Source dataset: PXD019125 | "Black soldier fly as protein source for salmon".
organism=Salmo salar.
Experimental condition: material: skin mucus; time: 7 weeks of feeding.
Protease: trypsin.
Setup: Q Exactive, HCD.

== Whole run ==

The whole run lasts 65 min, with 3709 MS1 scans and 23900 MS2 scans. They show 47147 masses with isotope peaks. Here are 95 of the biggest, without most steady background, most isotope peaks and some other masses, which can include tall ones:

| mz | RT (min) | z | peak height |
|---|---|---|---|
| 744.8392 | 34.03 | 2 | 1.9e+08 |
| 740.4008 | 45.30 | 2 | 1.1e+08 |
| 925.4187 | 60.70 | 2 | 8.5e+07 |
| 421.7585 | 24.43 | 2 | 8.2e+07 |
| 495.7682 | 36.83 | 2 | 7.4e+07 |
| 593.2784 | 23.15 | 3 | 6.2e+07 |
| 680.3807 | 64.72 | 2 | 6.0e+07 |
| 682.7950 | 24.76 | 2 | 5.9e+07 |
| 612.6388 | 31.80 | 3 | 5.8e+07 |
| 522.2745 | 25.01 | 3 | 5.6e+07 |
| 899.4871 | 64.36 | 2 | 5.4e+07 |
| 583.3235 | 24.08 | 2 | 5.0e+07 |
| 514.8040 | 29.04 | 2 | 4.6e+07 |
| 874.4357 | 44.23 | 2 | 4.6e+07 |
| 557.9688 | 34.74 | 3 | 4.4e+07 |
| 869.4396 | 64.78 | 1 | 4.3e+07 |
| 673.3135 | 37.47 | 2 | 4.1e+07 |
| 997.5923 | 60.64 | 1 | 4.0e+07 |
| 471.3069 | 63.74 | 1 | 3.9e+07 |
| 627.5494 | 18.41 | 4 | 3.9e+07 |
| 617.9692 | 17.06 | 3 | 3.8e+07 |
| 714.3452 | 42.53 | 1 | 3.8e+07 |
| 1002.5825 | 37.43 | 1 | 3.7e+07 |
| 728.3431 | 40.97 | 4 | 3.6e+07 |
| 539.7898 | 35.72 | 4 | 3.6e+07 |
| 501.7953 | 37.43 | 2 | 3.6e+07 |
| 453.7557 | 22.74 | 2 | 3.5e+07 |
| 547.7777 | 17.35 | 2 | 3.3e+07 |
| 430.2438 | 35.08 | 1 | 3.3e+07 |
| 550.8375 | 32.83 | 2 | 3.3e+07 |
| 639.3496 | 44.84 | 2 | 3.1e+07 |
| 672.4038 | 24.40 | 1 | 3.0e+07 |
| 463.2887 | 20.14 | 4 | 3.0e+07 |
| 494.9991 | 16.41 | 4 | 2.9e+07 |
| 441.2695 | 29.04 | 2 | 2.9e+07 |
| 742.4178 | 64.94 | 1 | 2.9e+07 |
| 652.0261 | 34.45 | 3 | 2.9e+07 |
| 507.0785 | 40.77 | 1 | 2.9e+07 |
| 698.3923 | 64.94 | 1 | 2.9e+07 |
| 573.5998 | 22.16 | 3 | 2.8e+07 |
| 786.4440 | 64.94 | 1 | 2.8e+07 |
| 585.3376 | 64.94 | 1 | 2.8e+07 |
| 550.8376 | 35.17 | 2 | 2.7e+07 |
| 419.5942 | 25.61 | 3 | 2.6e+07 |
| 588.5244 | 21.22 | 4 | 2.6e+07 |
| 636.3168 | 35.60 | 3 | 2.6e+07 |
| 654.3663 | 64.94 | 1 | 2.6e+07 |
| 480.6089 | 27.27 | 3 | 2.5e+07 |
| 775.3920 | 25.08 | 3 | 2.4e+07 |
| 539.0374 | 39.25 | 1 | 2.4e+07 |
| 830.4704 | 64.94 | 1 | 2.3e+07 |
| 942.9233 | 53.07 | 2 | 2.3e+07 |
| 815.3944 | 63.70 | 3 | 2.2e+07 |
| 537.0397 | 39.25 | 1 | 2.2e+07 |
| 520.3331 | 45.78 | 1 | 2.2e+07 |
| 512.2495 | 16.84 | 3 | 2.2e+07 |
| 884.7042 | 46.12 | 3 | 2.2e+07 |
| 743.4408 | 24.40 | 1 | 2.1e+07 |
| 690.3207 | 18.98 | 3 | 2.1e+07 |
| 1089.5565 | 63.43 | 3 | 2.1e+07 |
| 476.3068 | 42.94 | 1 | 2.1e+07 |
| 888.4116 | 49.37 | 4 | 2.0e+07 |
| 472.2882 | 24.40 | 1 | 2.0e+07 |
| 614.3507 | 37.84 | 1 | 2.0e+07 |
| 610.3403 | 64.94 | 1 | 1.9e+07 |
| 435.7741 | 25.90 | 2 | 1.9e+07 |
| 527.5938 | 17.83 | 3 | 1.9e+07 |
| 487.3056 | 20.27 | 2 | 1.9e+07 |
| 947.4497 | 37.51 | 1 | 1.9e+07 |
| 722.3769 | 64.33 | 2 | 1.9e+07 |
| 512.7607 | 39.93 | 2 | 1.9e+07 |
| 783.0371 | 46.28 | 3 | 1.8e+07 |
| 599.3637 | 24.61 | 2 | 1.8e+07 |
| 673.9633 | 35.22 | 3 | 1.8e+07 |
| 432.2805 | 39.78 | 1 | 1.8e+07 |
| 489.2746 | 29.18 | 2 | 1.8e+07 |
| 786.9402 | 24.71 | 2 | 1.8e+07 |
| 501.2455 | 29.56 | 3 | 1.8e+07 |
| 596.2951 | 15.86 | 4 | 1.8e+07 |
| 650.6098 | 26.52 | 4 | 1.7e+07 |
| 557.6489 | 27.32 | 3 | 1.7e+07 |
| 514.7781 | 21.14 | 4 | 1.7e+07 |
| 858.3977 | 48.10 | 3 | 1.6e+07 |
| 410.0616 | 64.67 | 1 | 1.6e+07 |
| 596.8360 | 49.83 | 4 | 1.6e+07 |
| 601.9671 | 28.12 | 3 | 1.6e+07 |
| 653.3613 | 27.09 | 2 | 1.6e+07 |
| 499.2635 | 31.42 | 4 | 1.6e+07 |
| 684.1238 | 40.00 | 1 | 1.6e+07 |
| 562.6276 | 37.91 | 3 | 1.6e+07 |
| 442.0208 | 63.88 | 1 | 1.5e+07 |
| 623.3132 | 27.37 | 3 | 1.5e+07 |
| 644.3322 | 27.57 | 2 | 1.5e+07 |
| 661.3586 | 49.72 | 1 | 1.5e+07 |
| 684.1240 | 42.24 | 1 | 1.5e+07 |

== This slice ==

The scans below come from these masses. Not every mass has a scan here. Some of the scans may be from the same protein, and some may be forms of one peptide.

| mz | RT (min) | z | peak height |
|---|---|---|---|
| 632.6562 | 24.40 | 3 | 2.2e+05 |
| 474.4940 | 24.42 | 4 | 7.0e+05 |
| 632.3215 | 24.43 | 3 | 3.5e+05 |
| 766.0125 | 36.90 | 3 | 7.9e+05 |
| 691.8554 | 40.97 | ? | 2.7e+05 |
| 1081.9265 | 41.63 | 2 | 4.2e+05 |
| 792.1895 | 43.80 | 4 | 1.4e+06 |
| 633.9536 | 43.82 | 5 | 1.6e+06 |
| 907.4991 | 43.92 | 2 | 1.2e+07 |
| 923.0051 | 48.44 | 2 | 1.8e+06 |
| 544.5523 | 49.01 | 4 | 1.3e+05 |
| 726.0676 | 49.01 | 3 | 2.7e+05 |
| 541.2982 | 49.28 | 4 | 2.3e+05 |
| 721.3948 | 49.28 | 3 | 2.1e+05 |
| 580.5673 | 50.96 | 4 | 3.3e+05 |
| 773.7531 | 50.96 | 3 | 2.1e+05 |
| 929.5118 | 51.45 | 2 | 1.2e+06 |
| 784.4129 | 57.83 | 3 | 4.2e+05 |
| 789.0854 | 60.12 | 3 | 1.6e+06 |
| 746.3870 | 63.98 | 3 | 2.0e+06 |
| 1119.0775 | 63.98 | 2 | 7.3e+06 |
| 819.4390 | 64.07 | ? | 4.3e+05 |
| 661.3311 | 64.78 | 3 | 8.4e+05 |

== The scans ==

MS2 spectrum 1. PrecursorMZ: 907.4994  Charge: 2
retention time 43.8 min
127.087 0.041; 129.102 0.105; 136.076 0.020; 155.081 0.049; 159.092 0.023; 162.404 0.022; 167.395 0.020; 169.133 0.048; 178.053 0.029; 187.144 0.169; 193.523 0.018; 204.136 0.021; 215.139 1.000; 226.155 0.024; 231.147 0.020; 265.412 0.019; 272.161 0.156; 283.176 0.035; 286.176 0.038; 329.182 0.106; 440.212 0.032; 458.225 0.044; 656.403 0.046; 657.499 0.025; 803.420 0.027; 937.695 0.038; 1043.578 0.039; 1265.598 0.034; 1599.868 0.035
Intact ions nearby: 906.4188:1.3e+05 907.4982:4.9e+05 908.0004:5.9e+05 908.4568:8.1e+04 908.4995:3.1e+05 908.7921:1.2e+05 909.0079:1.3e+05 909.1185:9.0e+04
Candidate: TLAEKLGGSSVVTLEGGPV
Assignment confidence: 90%
Annotation:
m/z 272.161: y3
m/z 329.182: y4
m/z 458.225: y5
m/z 215.139: b2
m/z 286.176: b3
m/z 656.403: b6
m/z 1043.578: b11
m/z 1599.868: b17
m/z 440.212: y5-H2O
m/z 187.144: a2
m/z 127.087: internal GP-CO
m/z 155.081: internal GP

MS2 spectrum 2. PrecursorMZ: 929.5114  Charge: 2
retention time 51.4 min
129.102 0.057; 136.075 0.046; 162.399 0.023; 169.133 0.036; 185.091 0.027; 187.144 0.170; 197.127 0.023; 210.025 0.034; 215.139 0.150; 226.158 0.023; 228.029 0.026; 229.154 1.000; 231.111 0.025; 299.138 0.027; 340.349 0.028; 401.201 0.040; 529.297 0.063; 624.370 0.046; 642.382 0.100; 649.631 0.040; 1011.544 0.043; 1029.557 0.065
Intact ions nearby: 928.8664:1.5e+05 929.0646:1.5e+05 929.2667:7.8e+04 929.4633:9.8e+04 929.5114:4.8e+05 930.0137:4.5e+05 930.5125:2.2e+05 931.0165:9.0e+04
Candidate: TLADKLGGSSVITLEGSPL
Assignment confidence: 90%
Annotation:
m/z 229.154: y2
m/z 215.139: b2
m/z 401.201: b4
m/z 529.297: b5
m/z 642.382: b6
m/z 1029.557: b11
m/z 197.127: b2-H2O
m/z 624.370: b6-H2O
m/z 1011.544: b11-H2O
m/z 187.144: a2
m/z 185.091: internal SP

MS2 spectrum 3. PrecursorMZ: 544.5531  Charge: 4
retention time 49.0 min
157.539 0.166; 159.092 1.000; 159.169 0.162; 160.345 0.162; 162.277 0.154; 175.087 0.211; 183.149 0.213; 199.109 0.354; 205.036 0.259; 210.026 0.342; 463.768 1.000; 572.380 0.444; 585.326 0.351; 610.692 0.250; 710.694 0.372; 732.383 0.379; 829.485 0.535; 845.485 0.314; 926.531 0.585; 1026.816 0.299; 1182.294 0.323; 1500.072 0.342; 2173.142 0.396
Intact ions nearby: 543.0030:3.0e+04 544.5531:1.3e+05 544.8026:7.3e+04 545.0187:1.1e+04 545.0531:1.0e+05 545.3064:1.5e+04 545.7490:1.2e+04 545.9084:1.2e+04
Candidate: KEDLVFIFWAPEGAPLKSK
Assignment confidence: 90%
Annotation:
m/z 572.380: y5
m/z 829.485: y8
m/z 926.531: y9
m/z 463.768: y9^2+
m/z 585.326: b5
m/z 732.383: b6
m/z 845.485: b7
m/z 159.092: imm(W)

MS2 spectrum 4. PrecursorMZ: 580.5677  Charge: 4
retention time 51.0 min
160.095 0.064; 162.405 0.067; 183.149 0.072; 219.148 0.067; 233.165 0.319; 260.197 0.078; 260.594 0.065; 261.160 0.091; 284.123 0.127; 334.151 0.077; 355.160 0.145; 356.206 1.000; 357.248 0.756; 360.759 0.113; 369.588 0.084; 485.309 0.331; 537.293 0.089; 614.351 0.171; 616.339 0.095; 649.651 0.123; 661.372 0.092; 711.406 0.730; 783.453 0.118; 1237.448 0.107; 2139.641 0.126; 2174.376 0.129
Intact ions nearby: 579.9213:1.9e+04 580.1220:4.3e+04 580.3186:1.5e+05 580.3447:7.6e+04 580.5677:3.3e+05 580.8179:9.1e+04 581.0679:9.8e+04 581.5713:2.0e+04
Candidate: ETKKEDLVFIFWAPEGAPLK with an M+1 precursor
Assignment confidence: 90%
Annotation:
m/z 260.197: y2
m/z 357.248: y3
m/z 485.309: y5
m/z 614.351: y6
m/z 711.406: y7
m/z 356.206: y7^2+
m/z 233.165: internal FI-CO
m/z 261.160: internal FI
m/z 284.123: internal PEG
m/z 355.160: internal APEG

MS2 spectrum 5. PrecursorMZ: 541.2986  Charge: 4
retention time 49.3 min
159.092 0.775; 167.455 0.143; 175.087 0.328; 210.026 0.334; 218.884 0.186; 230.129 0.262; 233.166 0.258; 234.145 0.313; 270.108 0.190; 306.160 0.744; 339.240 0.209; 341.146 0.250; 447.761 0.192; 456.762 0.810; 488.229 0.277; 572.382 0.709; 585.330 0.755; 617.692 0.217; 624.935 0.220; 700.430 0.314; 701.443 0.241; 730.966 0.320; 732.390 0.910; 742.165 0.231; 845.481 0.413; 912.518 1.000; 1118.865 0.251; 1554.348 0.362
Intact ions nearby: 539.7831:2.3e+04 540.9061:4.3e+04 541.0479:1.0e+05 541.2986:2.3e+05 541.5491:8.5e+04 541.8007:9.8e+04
Candidate: KEDLVFIFWAPDGAPLKSK with an M+1 precursor
Assignment confidence: 90%
Annotation:
m/z 234.145: y2
m/z 572.382: y5
m/z 700.430: y7
m/z 912.518: y9
m/z 456.762: y9^2+
m/z 585.330: b5
m/z 732.390: b6
m/z 845.481: b7
m/z 447.761: y9-H2O^2+
m/z 270.108: internal PDG
m/z 339.240: internal PLK
m/z 341.146: internal APDG
m/z 159.092: imm(W)

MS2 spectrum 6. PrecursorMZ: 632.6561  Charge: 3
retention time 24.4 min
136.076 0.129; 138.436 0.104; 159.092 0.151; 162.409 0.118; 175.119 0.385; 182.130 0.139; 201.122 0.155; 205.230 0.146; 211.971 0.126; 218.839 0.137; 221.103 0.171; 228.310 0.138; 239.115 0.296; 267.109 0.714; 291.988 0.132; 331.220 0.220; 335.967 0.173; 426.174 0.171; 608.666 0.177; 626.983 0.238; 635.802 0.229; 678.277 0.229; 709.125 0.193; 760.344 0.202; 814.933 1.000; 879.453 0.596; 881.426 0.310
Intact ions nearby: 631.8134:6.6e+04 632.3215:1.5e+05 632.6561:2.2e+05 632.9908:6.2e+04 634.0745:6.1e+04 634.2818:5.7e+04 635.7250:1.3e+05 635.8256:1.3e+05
Candidate: HEWQVNGLEDIKDRR with an M+1 precursor
Assignment confidence: 85%
Annotation:
m/z 175.119: y1
m/z 331.220: y2
m/z 814.933: y13^2+
m/z 879.453: y14^2+
m/z 267.109: b2
m/z 239.115: a2
m/z 159.092: imm(W)

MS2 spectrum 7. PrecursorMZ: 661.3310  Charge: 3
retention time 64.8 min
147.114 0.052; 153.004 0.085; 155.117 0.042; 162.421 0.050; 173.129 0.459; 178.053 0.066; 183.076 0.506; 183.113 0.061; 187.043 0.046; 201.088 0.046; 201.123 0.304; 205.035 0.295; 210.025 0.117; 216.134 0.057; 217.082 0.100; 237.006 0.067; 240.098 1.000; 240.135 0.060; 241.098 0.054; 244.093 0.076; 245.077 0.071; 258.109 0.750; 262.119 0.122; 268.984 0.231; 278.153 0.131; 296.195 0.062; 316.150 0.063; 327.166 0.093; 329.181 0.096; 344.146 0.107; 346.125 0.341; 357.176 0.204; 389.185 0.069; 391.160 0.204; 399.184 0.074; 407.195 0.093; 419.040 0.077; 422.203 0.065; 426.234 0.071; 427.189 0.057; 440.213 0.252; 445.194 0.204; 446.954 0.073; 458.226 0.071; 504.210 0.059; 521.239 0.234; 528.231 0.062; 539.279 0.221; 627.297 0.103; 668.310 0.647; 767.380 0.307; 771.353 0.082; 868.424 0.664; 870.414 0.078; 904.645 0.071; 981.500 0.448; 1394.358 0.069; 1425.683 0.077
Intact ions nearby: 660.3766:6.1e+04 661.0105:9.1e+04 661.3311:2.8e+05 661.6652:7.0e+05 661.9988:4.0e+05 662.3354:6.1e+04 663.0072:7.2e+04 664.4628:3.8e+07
Candidate: [Acetyl]-ASGVTVTDEVITVFNEMK
Assignment confidence: 99%
Annotation:
m/z 147.114: y1
m/z 278.153: y2
m/z 407.195: y3
m/z 521.239: y4
m/z 668.310: y5
m/z 767.380: y6
m/z 868.424: y7
m/z 981.500: y8
m/z 1425.683: y12
m/z 201.088: b2
m/z 258.109: b3
m/z 357.176: b4
m/z 458.226: b5
m/z 389.185: y3-H2O
m/z 504.210: y4-NH3
m/z 183.076: b2-H2O
m/z 240.098: b3-H2O
m/z 440.213: b5-H2O
m/z 539.279: b6-H2O
m/z 329.181: a4
m/z 173.129: internal VT-CO
m/z 183.113: internal VT-H2O
m/z 201.123: internal VT
m/z 217.082: internal TD
m/z 244.093: internal NE
m/z 245.077: internal DE
m/z 262.119: internal FN
m/z 316.150: internal VTD
m/z 344.146: internal DEV
m/z 346.125: internal TDE
m/z 391.160: internal FNE
m/z 445.194: internal VTDE
m/z 241.098: b3-H2O 13C

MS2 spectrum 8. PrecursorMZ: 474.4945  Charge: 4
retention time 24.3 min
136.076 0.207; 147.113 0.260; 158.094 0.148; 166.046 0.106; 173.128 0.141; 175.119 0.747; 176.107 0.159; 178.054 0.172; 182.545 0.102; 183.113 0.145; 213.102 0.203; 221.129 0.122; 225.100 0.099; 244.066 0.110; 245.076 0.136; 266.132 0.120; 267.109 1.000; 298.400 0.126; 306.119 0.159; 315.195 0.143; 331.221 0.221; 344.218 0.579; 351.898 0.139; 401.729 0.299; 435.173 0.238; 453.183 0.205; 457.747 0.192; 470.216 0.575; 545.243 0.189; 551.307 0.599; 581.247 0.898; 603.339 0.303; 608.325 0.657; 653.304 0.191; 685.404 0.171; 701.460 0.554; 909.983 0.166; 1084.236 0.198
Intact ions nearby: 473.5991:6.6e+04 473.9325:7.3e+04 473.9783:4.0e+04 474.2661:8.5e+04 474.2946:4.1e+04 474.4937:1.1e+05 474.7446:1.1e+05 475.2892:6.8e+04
Candidate: HEWQVNGLEDIKDRR
Assignment confidence: 99%
Annotation:
m/z 175.119: y1
m/z 331.221: y2
m/z 344.218: y5^2+
m/z 401.729: y6^2+
m/z 551.307: y9^2+
m/z 608.325: y10^2+
m/z 267.109: b2
m/z 453.183: b3
m/z 581.247: b4
m/z 158.094: y1-NH3
m/z 435.173: b3-H2O
m/z 245.076: internal ED

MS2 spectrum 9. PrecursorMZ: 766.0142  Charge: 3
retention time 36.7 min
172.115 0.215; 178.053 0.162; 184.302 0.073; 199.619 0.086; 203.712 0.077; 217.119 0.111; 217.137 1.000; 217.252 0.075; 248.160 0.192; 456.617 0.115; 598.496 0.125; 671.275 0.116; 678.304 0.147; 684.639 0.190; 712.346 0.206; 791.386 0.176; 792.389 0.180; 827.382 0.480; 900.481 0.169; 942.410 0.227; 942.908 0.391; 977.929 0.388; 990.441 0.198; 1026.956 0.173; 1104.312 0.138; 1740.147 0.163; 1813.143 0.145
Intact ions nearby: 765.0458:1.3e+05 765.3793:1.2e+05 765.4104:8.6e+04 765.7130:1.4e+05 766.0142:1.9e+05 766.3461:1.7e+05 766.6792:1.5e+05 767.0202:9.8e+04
Candidate: MLPADDC[Carbamidomethyl]RYALYDATYETK
Assignment confidence: 90%
Annotation:
m/z 248.160: y2
m/z 712.346: y6
m/z 827.382: y7
m/z 990.441: y8
m/z 942.410: y15^2+
m/z 977.929: y16^2+
m/z 684.639: y17^3+
m/z 217.137: a2
m/z 942.908: y15^2+ 13C

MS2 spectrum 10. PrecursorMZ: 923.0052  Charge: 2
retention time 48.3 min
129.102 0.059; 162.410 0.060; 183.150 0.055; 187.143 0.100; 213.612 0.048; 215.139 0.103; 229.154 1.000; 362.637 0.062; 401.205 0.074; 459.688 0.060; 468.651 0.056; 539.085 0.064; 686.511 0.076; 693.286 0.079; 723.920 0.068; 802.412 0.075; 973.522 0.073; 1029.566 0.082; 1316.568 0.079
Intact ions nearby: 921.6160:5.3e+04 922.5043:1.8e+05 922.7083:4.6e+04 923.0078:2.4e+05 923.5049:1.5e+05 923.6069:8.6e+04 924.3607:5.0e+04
Candidate: TLADKLGGSSVVTLEGSPI with an M+1 precursor
Assignment confidence: 60%
Annotation:
m/z 229.154: y2
m/z 215.139: b2
m/z 401.205: b4
m/z 1029.566: b11
m/z 187.143: a2

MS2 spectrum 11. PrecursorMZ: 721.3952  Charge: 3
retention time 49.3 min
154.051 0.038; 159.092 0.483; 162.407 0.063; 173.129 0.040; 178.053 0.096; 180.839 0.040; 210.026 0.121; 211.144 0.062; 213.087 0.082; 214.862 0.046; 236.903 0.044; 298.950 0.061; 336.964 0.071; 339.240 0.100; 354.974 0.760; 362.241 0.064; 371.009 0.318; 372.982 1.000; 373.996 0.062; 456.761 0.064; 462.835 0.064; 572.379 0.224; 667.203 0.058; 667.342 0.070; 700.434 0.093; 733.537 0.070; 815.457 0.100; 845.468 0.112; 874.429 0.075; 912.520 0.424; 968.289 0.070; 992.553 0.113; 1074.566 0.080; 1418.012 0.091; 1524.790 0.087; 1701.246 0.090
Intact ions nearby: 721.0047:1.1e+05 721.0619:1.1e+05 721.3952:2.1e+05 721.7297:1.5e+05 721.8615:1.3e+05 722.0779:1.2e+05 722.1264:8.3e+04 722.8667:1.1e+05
Candidate: KEDLVFIFWAPDGAPLKSK with an M+1 precursor
Assignment confidence: 90%
Annotation:
m/z 362.241: y3
m/z 572.379: y5
m/z 700.434: y7
m/z 815.457: y8
m/z 912.520: y9
m/z 456.761: y9^2+
m/z 845.468: b7
m/z 992.553: b8
m/z 339.240: internal PLK
m/z 159.092: imm(W)

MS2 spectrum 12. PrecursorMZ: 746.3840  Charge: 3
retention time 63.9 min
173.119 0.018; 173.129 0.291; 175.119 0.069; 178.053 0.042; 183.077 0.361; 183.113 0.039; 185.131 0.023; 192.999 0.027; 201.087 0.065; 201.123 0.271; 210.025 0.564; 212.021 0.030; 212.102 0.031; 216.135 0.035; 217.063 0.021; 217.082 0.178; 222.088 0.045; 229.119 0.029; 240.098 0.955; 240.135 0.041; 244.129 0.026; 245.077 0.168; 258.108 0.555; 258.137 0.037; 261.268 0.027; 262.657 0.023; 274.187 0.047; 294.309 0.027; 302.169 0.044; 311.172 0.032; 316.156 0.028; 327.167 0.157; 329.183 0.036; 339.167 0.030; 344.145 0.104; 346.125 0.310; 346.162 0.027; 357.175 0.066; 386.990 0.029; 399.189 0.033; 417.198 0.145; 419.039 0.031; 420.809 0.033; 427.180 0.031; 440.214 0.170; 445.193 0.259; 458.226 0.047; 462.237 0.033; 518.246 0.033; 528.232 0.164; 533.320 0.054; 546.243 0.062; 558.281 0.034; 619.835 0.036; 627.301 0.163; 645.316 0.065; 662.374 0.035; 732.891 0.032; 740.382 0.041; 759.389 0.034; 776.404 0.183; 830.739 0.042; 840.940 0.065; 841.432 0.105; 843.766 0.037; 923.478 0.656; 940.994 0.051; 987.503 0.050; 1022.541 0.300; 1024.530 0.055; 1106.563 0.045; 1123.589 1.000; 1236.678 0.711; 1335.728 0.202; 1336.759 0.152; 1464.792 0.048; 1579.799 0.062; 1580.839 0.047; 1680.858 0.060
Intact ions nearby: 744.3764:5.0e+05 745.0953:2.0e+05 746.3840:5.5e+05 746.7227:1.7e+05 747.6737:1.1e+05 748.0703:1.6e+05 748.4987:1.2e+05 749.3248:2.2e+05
Relative to scan 7, the neutral mass is about 255.16 Da heavier. Recurring here: that scan's b2, b3, b4 and b5. Moved by the same mass: scan 7's y2 to 533.320 (y4 here), y4 to 776.404 (y6 here), y5 to 923.478 (y7 here), y6 to 1022.541 (y8 here), y7 to 1123.589 (y9 here).
Candidate: [Acetyl]-ASGVTVTDEVITVFNEMKVR
Assignment confidence: 99%
Annotation:
m/z 175.119: y1
m/z 274.187: y2
m/z 533.320: y4
m/z 662.374: y5
m/z 776.404: y6
m/z 923.478: y7
m/z 462.237: y7^2+
m/z 1022.541: y8
m/z 1123.589: y9
m/z 1236.678: y10
m/z 1335.728: y11
m/z 1464.792: y12
m/z 732.891: y12^2+
m/z 1579.799: y13
m/z 1680.858: y14
m/z 840.940: y14^2+
m/z 940.994: y16^2+
m/z 201.087: b2
m/z 258.108: b3
m/z 357.175: b4
m/z 458.226: b5
m/z 759.389: y6-NH3
m/z 1106.563: y9-NH3
m/z 183.077: b2-H2O
m/z 240.098: b3-H2O
m/z 339.167: b4-H2O
m/z 440.214: b5-H2O
m/z 329.183: a4
m/z 740.382: parent-H2O^3+
m/z 173.129: internal VT-CO
m/z 183.113: internal VT-H2O
m/z 201.123: internal VT
m/z 217.082: internal TD
m/z 229.119: internal EV
m/z 244.129: internal SGV
m/z 245.077: internal DE
m/z 302.169: internal TVT
m/z 344.145: internal DEV
m/z 346.125: internal TDE
m/z 417.198: internal TVTD
m/z 445.193: internal VTDE

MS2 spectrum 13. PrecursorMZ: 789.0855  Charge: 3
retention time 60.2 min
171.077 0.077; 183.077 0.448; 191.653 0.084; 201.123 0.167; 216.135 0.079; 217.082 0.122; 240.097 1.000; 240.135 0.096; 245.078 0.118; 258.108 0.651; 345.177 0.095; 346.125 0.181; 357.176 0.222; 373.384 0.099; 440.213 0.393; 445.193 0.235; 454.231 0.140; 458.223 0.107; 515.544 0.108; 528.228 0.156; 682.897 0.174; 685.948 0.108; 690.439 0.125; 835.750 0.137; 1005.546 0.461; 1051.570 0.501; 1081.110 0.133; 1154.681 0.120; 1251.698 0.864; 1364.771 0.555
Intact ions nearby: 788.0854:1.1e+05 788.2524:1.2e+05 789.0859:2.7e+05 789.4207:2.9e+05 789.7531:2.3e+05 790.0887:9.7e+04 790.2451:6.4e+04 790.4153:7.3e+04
Against scan 12, this peptide measures about 128.10 Da heavier. Shared peaks include scan 12's b3, b4 and b5. Shifted by that mass: scan 12's y7 to 1051.570 (y8 here), y9 to 1251.698 (y10 here), y10 to 1364.771 (y11 here).
Candidate: [Acetyl]-ASGVTVTDEVITVFNEMKVRK
Assignment confidence: 90%
Annotation:
m/z 1051.570: y8
m/z 1251.698: y10
m/z 1364.771: y11
m/z 258.108: b3
m/z 357.176: b4
m/z 458.223: b5
m/z 183.077: b2-H2O
m/z 240.097: b3-H2O
m/z 440.213: b5-H2O
m/z 201.123: internal VT
m/z 217.082: internal TD
m/z 245.078: internal DE
m/z 345.177: internal SGVT
m/z 346.125: internal TDE
m/z 445.193: internal VTDE

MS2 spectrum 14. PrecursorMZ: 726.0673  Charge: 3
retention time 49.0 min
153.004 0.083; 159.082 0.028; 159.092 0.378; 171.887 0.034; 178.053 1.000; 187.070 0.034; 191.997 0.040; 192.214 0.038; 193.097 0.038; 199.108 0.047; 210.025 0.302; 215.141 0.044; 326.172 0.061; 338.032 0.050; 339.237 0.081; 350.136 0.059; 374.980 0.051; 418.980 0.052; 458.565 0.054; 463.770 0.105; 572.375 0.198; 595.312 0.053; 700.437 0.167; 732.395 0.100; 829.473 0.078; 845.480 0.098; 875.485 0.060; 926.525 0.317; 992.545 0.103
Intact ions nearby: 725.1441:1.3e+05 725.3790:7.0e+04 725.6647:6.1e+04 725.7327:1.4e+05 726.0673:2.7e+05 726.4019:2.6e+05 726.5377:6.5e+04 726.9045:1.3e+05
Candidate: KEDLVFIFWAPEGAPLKSK with an M+1 precursor
Assignment confidence: 90%
Annotation:
m/z 572.375: y5
m/z 700.437: y7
m/z 829.473: y8
m/z 926.525: y9
m/z 463.770: y9^2+
m/z 732.395: b6
m/z 845.480: b7
m/z 992.545: b8
m/z 187.070: internal EG
m/z 339.237: internal PLK
m/z 159.092: imm(W)

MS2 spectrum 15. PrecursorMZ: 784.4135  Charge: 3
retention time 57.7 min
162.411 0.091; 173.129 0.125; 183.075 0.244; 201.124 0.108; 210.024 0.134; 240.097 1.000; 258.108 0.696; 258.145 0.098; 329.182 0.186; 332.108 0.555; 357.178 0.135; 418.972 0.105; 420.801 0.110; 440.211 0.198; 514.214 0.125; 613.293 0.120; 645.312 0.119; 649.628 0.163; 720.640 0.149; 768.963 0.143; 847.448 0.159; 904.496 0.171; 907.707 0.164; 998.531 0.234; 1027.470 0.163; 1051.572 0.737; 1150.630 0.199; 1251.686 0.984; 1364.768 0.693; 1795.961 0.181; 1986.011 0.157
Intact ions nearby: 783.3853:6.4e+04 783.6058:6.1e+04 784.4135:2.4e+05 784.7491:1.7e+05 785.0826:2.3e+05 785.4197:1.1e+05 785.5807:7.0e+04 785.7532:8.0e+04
Candidate: [Acetyl]-ASGVTVTDDVITVFNEMKVRK
Assignment confidence: 90%
Annotation:
m/z 904.496: y7
m/z 1051.572: y8
m/z 1150.630: y9
m/z 1251.686: y10
m/z 1364.768: y11
m/z 847.448: y14^2+
m/z 258.108: b3
m/z 357.178: b4
m/z 183.075: b2-H2O
m/z 240.097: b3-H2O
m/z 440.211: b5-H2O
m/z 329.182: a4
m/z 173.129: internal VT-CO
m/z 201.124: internal VT
m/z 258.145: internal GVT
m/z 332.108: internal TDD

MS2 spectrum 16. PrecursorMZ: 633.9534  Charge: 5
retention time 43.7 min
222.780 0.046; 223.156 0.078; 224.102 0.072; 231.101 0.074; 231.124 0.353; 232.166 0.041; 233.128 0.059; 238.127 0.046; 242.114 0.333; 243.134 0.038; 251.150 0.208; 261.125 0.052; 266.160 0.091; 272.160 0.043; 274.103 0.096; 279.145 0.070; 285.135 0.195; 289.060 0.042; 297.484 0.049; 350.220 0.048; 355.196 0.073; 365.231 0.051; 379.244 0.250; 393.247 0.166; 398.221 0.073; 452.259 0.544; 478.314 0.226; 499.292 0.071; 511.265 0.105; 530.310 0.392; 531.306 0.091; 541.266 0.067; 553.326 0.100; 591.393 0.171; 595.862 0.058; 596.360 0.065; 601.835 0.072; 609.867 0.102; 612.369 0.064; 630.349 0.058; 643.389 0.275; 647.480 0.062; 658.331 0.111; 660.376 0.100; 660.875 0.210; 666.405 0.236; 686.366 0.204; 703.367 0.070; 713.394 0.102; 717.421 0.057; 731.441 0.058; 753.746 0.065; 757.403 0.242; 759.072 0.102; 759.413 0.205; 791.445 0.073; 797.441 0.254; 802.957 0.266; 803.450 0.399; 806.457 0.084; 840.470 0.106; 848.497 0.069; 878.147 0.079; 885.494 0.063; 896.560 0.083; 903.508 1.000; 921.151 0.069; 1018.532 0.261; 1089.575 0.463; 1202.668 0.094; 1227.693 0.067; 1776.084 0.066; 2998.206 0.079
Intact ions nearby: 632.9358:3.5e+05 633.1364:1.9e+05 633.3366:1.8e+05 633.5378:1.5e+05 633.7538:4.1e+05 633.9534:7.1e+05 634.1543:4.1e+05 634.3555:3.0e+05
Candidate: KHIVLEAGKEILTGDVGTTIADPYLHFVK with an M+1 precursor
Assignment confidence: 99%
Annotation:
m/z 393.247: y3
m/z 530.310: y4
m/z 643.389: y5
m/z 806.457: y6
m/z 903.508: y7
m/z 452.259: y7^2+
m/z 1018.532: y8
m/z 1089.575: y9
m/z 1202.668: y10
m/z 601.835: y10^2+
m/z 266.160: b2
m/z 379.244: b3
m/z 478.314: b4
m/z 591.393: b5
m/z 848.497: b8
m/z 553.326: b10^2+
m/z 609.867: b11^2+
m/z 666.405: b12^2+
m/z 802.957: b15^2+
m/z 630.349: parent-NH3^5+
m/z 223.156: internal HI-CO
m/z 233.128: internal PY-CO
m/z 243.134: internal LE
m/z 251.150: internal HI
m/z 261.125: internal PY
m/z 272.160: internal LTG
m/z 274.103: internal TGD
m/z 285.135: internal HF
m/z 350.220: internal HIV
m/z 398.221: internal LHF
m/z 511.265: internal PYLH
m/z 658.331: internal PYLHF
m/z 757.403: internal PYLHFV

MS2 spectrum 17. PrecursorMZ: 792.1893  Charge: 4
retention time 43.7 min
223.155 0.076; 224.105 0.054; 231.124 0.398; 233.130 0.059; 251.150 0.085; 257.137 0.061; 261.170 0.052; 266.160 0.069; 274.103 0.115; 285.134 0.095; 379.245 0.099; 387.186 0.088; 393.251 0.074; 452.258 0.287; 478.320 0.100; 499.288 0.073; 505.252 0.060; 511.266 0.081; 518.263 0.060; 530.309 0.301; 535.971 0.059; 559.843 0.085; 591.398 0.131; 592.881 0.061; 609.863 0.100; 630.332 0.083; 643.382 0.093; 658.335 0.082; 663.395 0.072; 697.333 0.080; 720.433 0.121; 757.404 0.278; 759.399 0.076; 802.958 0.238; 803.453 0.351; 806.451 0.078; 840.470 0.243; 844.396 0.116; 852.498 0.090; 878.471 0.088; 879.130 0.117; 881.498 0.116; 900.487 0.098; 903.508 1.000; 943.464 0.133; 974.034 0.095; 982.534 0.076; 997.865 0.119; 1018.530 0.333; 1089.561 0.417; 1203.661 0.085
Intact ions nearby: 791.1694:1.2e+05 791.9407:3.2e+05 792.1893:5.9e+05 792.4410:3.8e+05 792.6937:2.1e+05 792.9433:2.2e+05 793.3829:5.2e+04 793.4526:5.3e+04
Candidate: KHIVLEAGKEILTGDVGTTIADPYLHFVK with an M+1 precursor
Assignment confidence: 99%
Annotation:
m/z 393.251: y3
m/z 530.309: y4
m/z 643.382: y5
m/z 806.451: y6
m/z 903.508: y7
m/z 452.258: y7^2+
m/z 1018.530: y8
m/z 1089.561: y9
m/z 974.034: y18^2+
m/z 266.160: b2
m/z 379.245: b3
m/z 478.320: b4
m/z 591.398: b5
m/z 720.433: b6
m/z 609.863: b11^2+
m/z 802.958: b15^2+
m/z 852.498: b16^2+
m/z 223.155: internal HI-CO
m/z 251.150: internal HI
m/z 274.103: internal TGD
m/z 285.134: internal HF
m/z 387.186: internal LTGD
m/z 511.266: internal PYLH
m/z 658.335: internal PYLHF
m/z 757.404: internal PYLHFV
m/z 803.453: b15^2+ 13C

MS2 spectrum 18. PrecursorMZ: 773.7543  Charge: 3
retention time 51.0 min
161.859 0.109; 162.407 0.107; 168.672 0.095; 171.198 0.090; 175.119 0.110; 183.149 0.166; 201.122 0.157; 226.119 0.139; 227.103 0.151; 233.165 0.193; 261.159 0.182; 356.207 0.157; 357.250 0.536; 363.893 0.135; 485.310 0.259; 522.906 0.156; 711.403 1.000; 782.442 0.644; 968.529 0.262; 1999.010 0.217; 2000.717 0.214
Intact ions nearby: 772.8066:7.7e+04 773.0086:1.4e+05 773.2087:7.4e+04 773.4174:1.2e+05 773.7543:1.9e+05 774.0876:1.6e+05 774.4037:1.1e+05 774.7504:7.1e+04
Candidate: ETKKEDLVFIFWAPEGAPLK with an M+1 precursor
Assignment confidence: 90%
Annotation:
m/z 357.250: y3
m/z 485.310: y5
m/z 711.403: y7
m/z 356.207: y7^2+
m/z 782.442: y8
m/z 968.529: y9
m/z 226.119: internal GAP
m/z 227.103: internal PE
m/z 233.165: internal FI-CO
m/z 261.159: internal FI

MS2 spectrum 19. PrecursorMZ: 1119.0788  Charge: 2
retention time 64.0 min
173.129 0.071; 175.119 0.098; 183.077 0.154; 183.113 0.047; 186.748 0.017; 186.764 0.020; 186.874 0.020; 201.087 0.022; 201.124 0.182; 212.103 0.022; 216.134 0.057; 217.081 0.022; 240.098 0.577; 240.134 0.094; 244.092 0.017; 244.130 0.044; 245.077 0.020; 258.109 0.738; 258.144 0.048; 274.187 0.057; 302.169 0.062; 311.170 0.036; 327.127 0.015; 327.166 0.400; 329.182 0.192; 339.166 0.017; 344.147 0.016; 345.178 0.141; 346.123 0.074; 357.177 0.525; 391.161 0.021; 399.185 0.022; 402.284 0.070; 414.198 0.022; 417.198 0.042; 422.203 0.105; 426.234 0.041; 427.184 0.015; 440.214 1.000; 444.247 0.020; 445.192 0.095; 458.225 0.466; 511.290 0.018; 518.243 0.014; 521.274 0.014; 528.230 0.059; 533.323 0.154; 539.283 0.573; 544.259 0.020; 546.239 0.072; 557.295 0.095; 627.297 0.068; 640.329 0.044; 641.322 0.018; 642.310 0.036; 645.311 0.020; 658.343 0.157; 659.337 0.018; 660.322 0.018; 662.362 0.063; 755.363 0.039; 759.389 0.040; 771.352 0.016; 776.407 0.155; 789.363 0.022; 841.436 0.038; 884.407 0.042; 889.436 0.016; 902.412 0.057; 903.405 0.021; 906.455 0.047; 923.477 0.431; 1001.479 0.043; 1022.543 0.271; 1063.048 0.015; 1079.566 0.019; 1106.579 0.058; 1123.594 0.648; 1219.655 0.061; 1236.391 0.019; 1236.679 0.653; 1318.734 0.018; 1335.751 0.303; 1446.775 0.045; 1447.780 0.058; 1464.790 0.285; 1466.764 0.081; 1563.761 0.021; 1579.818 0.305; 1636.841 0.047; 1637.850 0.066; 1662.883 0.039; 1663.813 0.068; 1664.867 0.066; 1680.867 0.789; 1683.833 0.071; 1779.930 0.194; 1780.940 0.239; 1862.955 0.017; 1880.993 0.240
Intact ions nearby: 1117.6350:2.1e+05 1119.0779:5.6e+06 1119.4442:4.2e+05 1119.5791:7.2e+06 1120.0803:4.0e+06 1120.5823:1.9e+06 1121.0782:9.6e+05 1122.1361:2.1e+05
The same neutral mass as scan 12, at another charge and at about the same time. The peaks in common include that scan's y7, y8, y9, y10, y11, y12, y13 and y14.
Candidate: [Acetyl]-ASGVTVTDEVITVFNEMKVR
Assignment confidence: 99%
Annotation:
m/z 175.119: y1
m/z 274.187: y2
m/z 402.284: y3
m/z 533.323: y4
m/z 662.362: y5
m/z 776.407: y6
m/z 923.477: y7
m/z 1022.543: y8
m/z 1123.594: y9
m/z 1236.679: y10
m/z 1335.751: y11
m/z 1464.790: y12
m/z 1579.818: y13
m/z 1680.867: y14
m/z 1779.930: y15
m/z 1880.993: y16
m/z 201.087: b2
m/z 258.109: b3
m/z 357.177: b4
m/z 458.225: b5
m/z 557.295: b6
m/z 658.343: b7
m/z 902.412: b9
m/z 1001.479: b10
m/z 759.389: y6-NH3
m/z 906.455: y7-NH3
m/z 1219.655: y10-NH3
m/z 1446.775: y12-H2O
m/z 1862.955: y16-H2O
m/z 183.077: b2-H2O
m/z 240.098: b3-H2O
m/z 339.166: b4-H2O
m/z 440.214: b5-H2O
m/z 539.283: b6-H2O
m/z 640.329: b7-H2O
m/z 755.363: b8-H2O
m/z 884.407: b9-H2O
m/z 329.182: a4
m/z 173.129: internal VT-CO
m/z 183.113: internal VT-H2O
m/z 201.124: internal VT
m/z 217.081: internal TD
m/z 240.134: internal GVT-H2O
m/z 244.092: internal NE
m/z 244.130: internal SGV
m/z 245.077: internal DE
m/z 258.144: internal GVT
m/z 302.169: internal TVT
m/z 344.147: internal DEV
m/z 345.178: internal SGVT
m/z 346.123: internal TDE
m/z 391.161: internal FNE
m/z 417.198: internal TVTD
m/z 445.192: internal VTDE
m/z 1447.780: y12-H2O 13C
m/z 1780.940: y15 13C

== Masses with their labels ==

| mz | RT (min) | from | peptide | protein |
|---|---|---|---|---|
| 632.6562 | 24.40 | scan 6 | HEWQVNGLEDIKDRR with an M+1 precursor | COF2 |
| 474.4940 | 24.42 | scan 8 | HEWQVNGLEDIKDRR | COF2 |
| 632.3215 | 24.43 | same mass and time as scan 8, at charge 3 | HEWQVNGLEDIKDRR | COF2 |
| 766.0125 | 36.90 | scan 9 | MLPADDC[Carbamidomethyl]RYALYDATYETK | COF2 |
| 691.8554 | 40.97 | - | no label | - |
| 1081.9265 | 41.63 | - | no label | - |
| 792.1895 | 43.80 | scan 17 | KHIVLEAGKEILTGDVGTTIADPYLHFVK with an M+1 precursor | COF2 |
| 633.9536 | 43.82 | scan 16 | KHIVLEAGKEILTGDVGTTIADPYLHFVK with an M+1 precursor | COF2 |
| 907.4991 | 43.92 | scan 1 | TLAEKLGGSSVVTLEGGPV | a variant or close relative of COF2 |
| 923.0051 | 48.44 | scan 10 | TLADKLGGSSVVTLEGSPI with an M+1 precursor (uncertain) | a variant or close relative of COF2, if the peptide is right |
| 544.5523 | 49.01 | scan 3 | KEDLVFIFWAPEGAPLKSK | COF2 |
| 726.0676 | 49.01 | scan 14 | KEDLVFIFWAPEGAPLKSK with an M+1 precursor | COF2 |
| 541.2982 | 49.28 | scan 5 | KEDLVFIFWAPDGAPLKSK with an M+1 precursor | a variant or close relative of COF2 |
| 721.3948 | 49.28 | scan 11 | KEDLVFIFWAPDGAPLKSK with an M+1 precursor | a variant or close relative of COF2 |
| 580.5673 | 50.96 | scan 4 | ETKKEDLVFIFWAPEGAPLK with an M+1 precursor | COF2 |
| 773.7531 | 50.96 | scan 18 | ETKKEDLVFIFWAPEGAPLK with an M+1 precursor | COF2 |
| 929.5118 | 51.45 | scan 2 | TLADKLGGSSVITLEGSPL | a variant or close relative of COF2 |
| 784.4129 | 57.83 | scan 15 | [Acetyl]-ASGVTVTDDVITVFNEMKVRK | a variant or close relative of COF2 |
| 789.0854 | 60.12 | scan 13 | [Acetyl]-ASGVTVTDEVITVFNEMKVRK | COF2 |
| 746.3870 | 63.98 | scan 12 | [Acetyl]-ASGVTVTDEVITVFNEMKVR | COF2 |
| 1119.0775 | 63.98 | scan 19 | [Acetyl]-ASGVTVTDEVITVFNEMKVR | COF2 |
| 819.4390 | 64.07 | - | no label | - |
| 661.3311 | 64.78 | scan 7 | [Acetyl]-ASGVTVTDEVITVFNEMK | COF2 |

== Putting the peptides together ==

- Scans 1, 2, 3, 4, 5, 6, 7, 8, 9, 11, 12, 13, 14, 15, 16, 17, 18 and 19: 12 peptides of Cofilin-2 (COF2, B5X8Y0) or of its close relatives. Scan 10 may belong here too.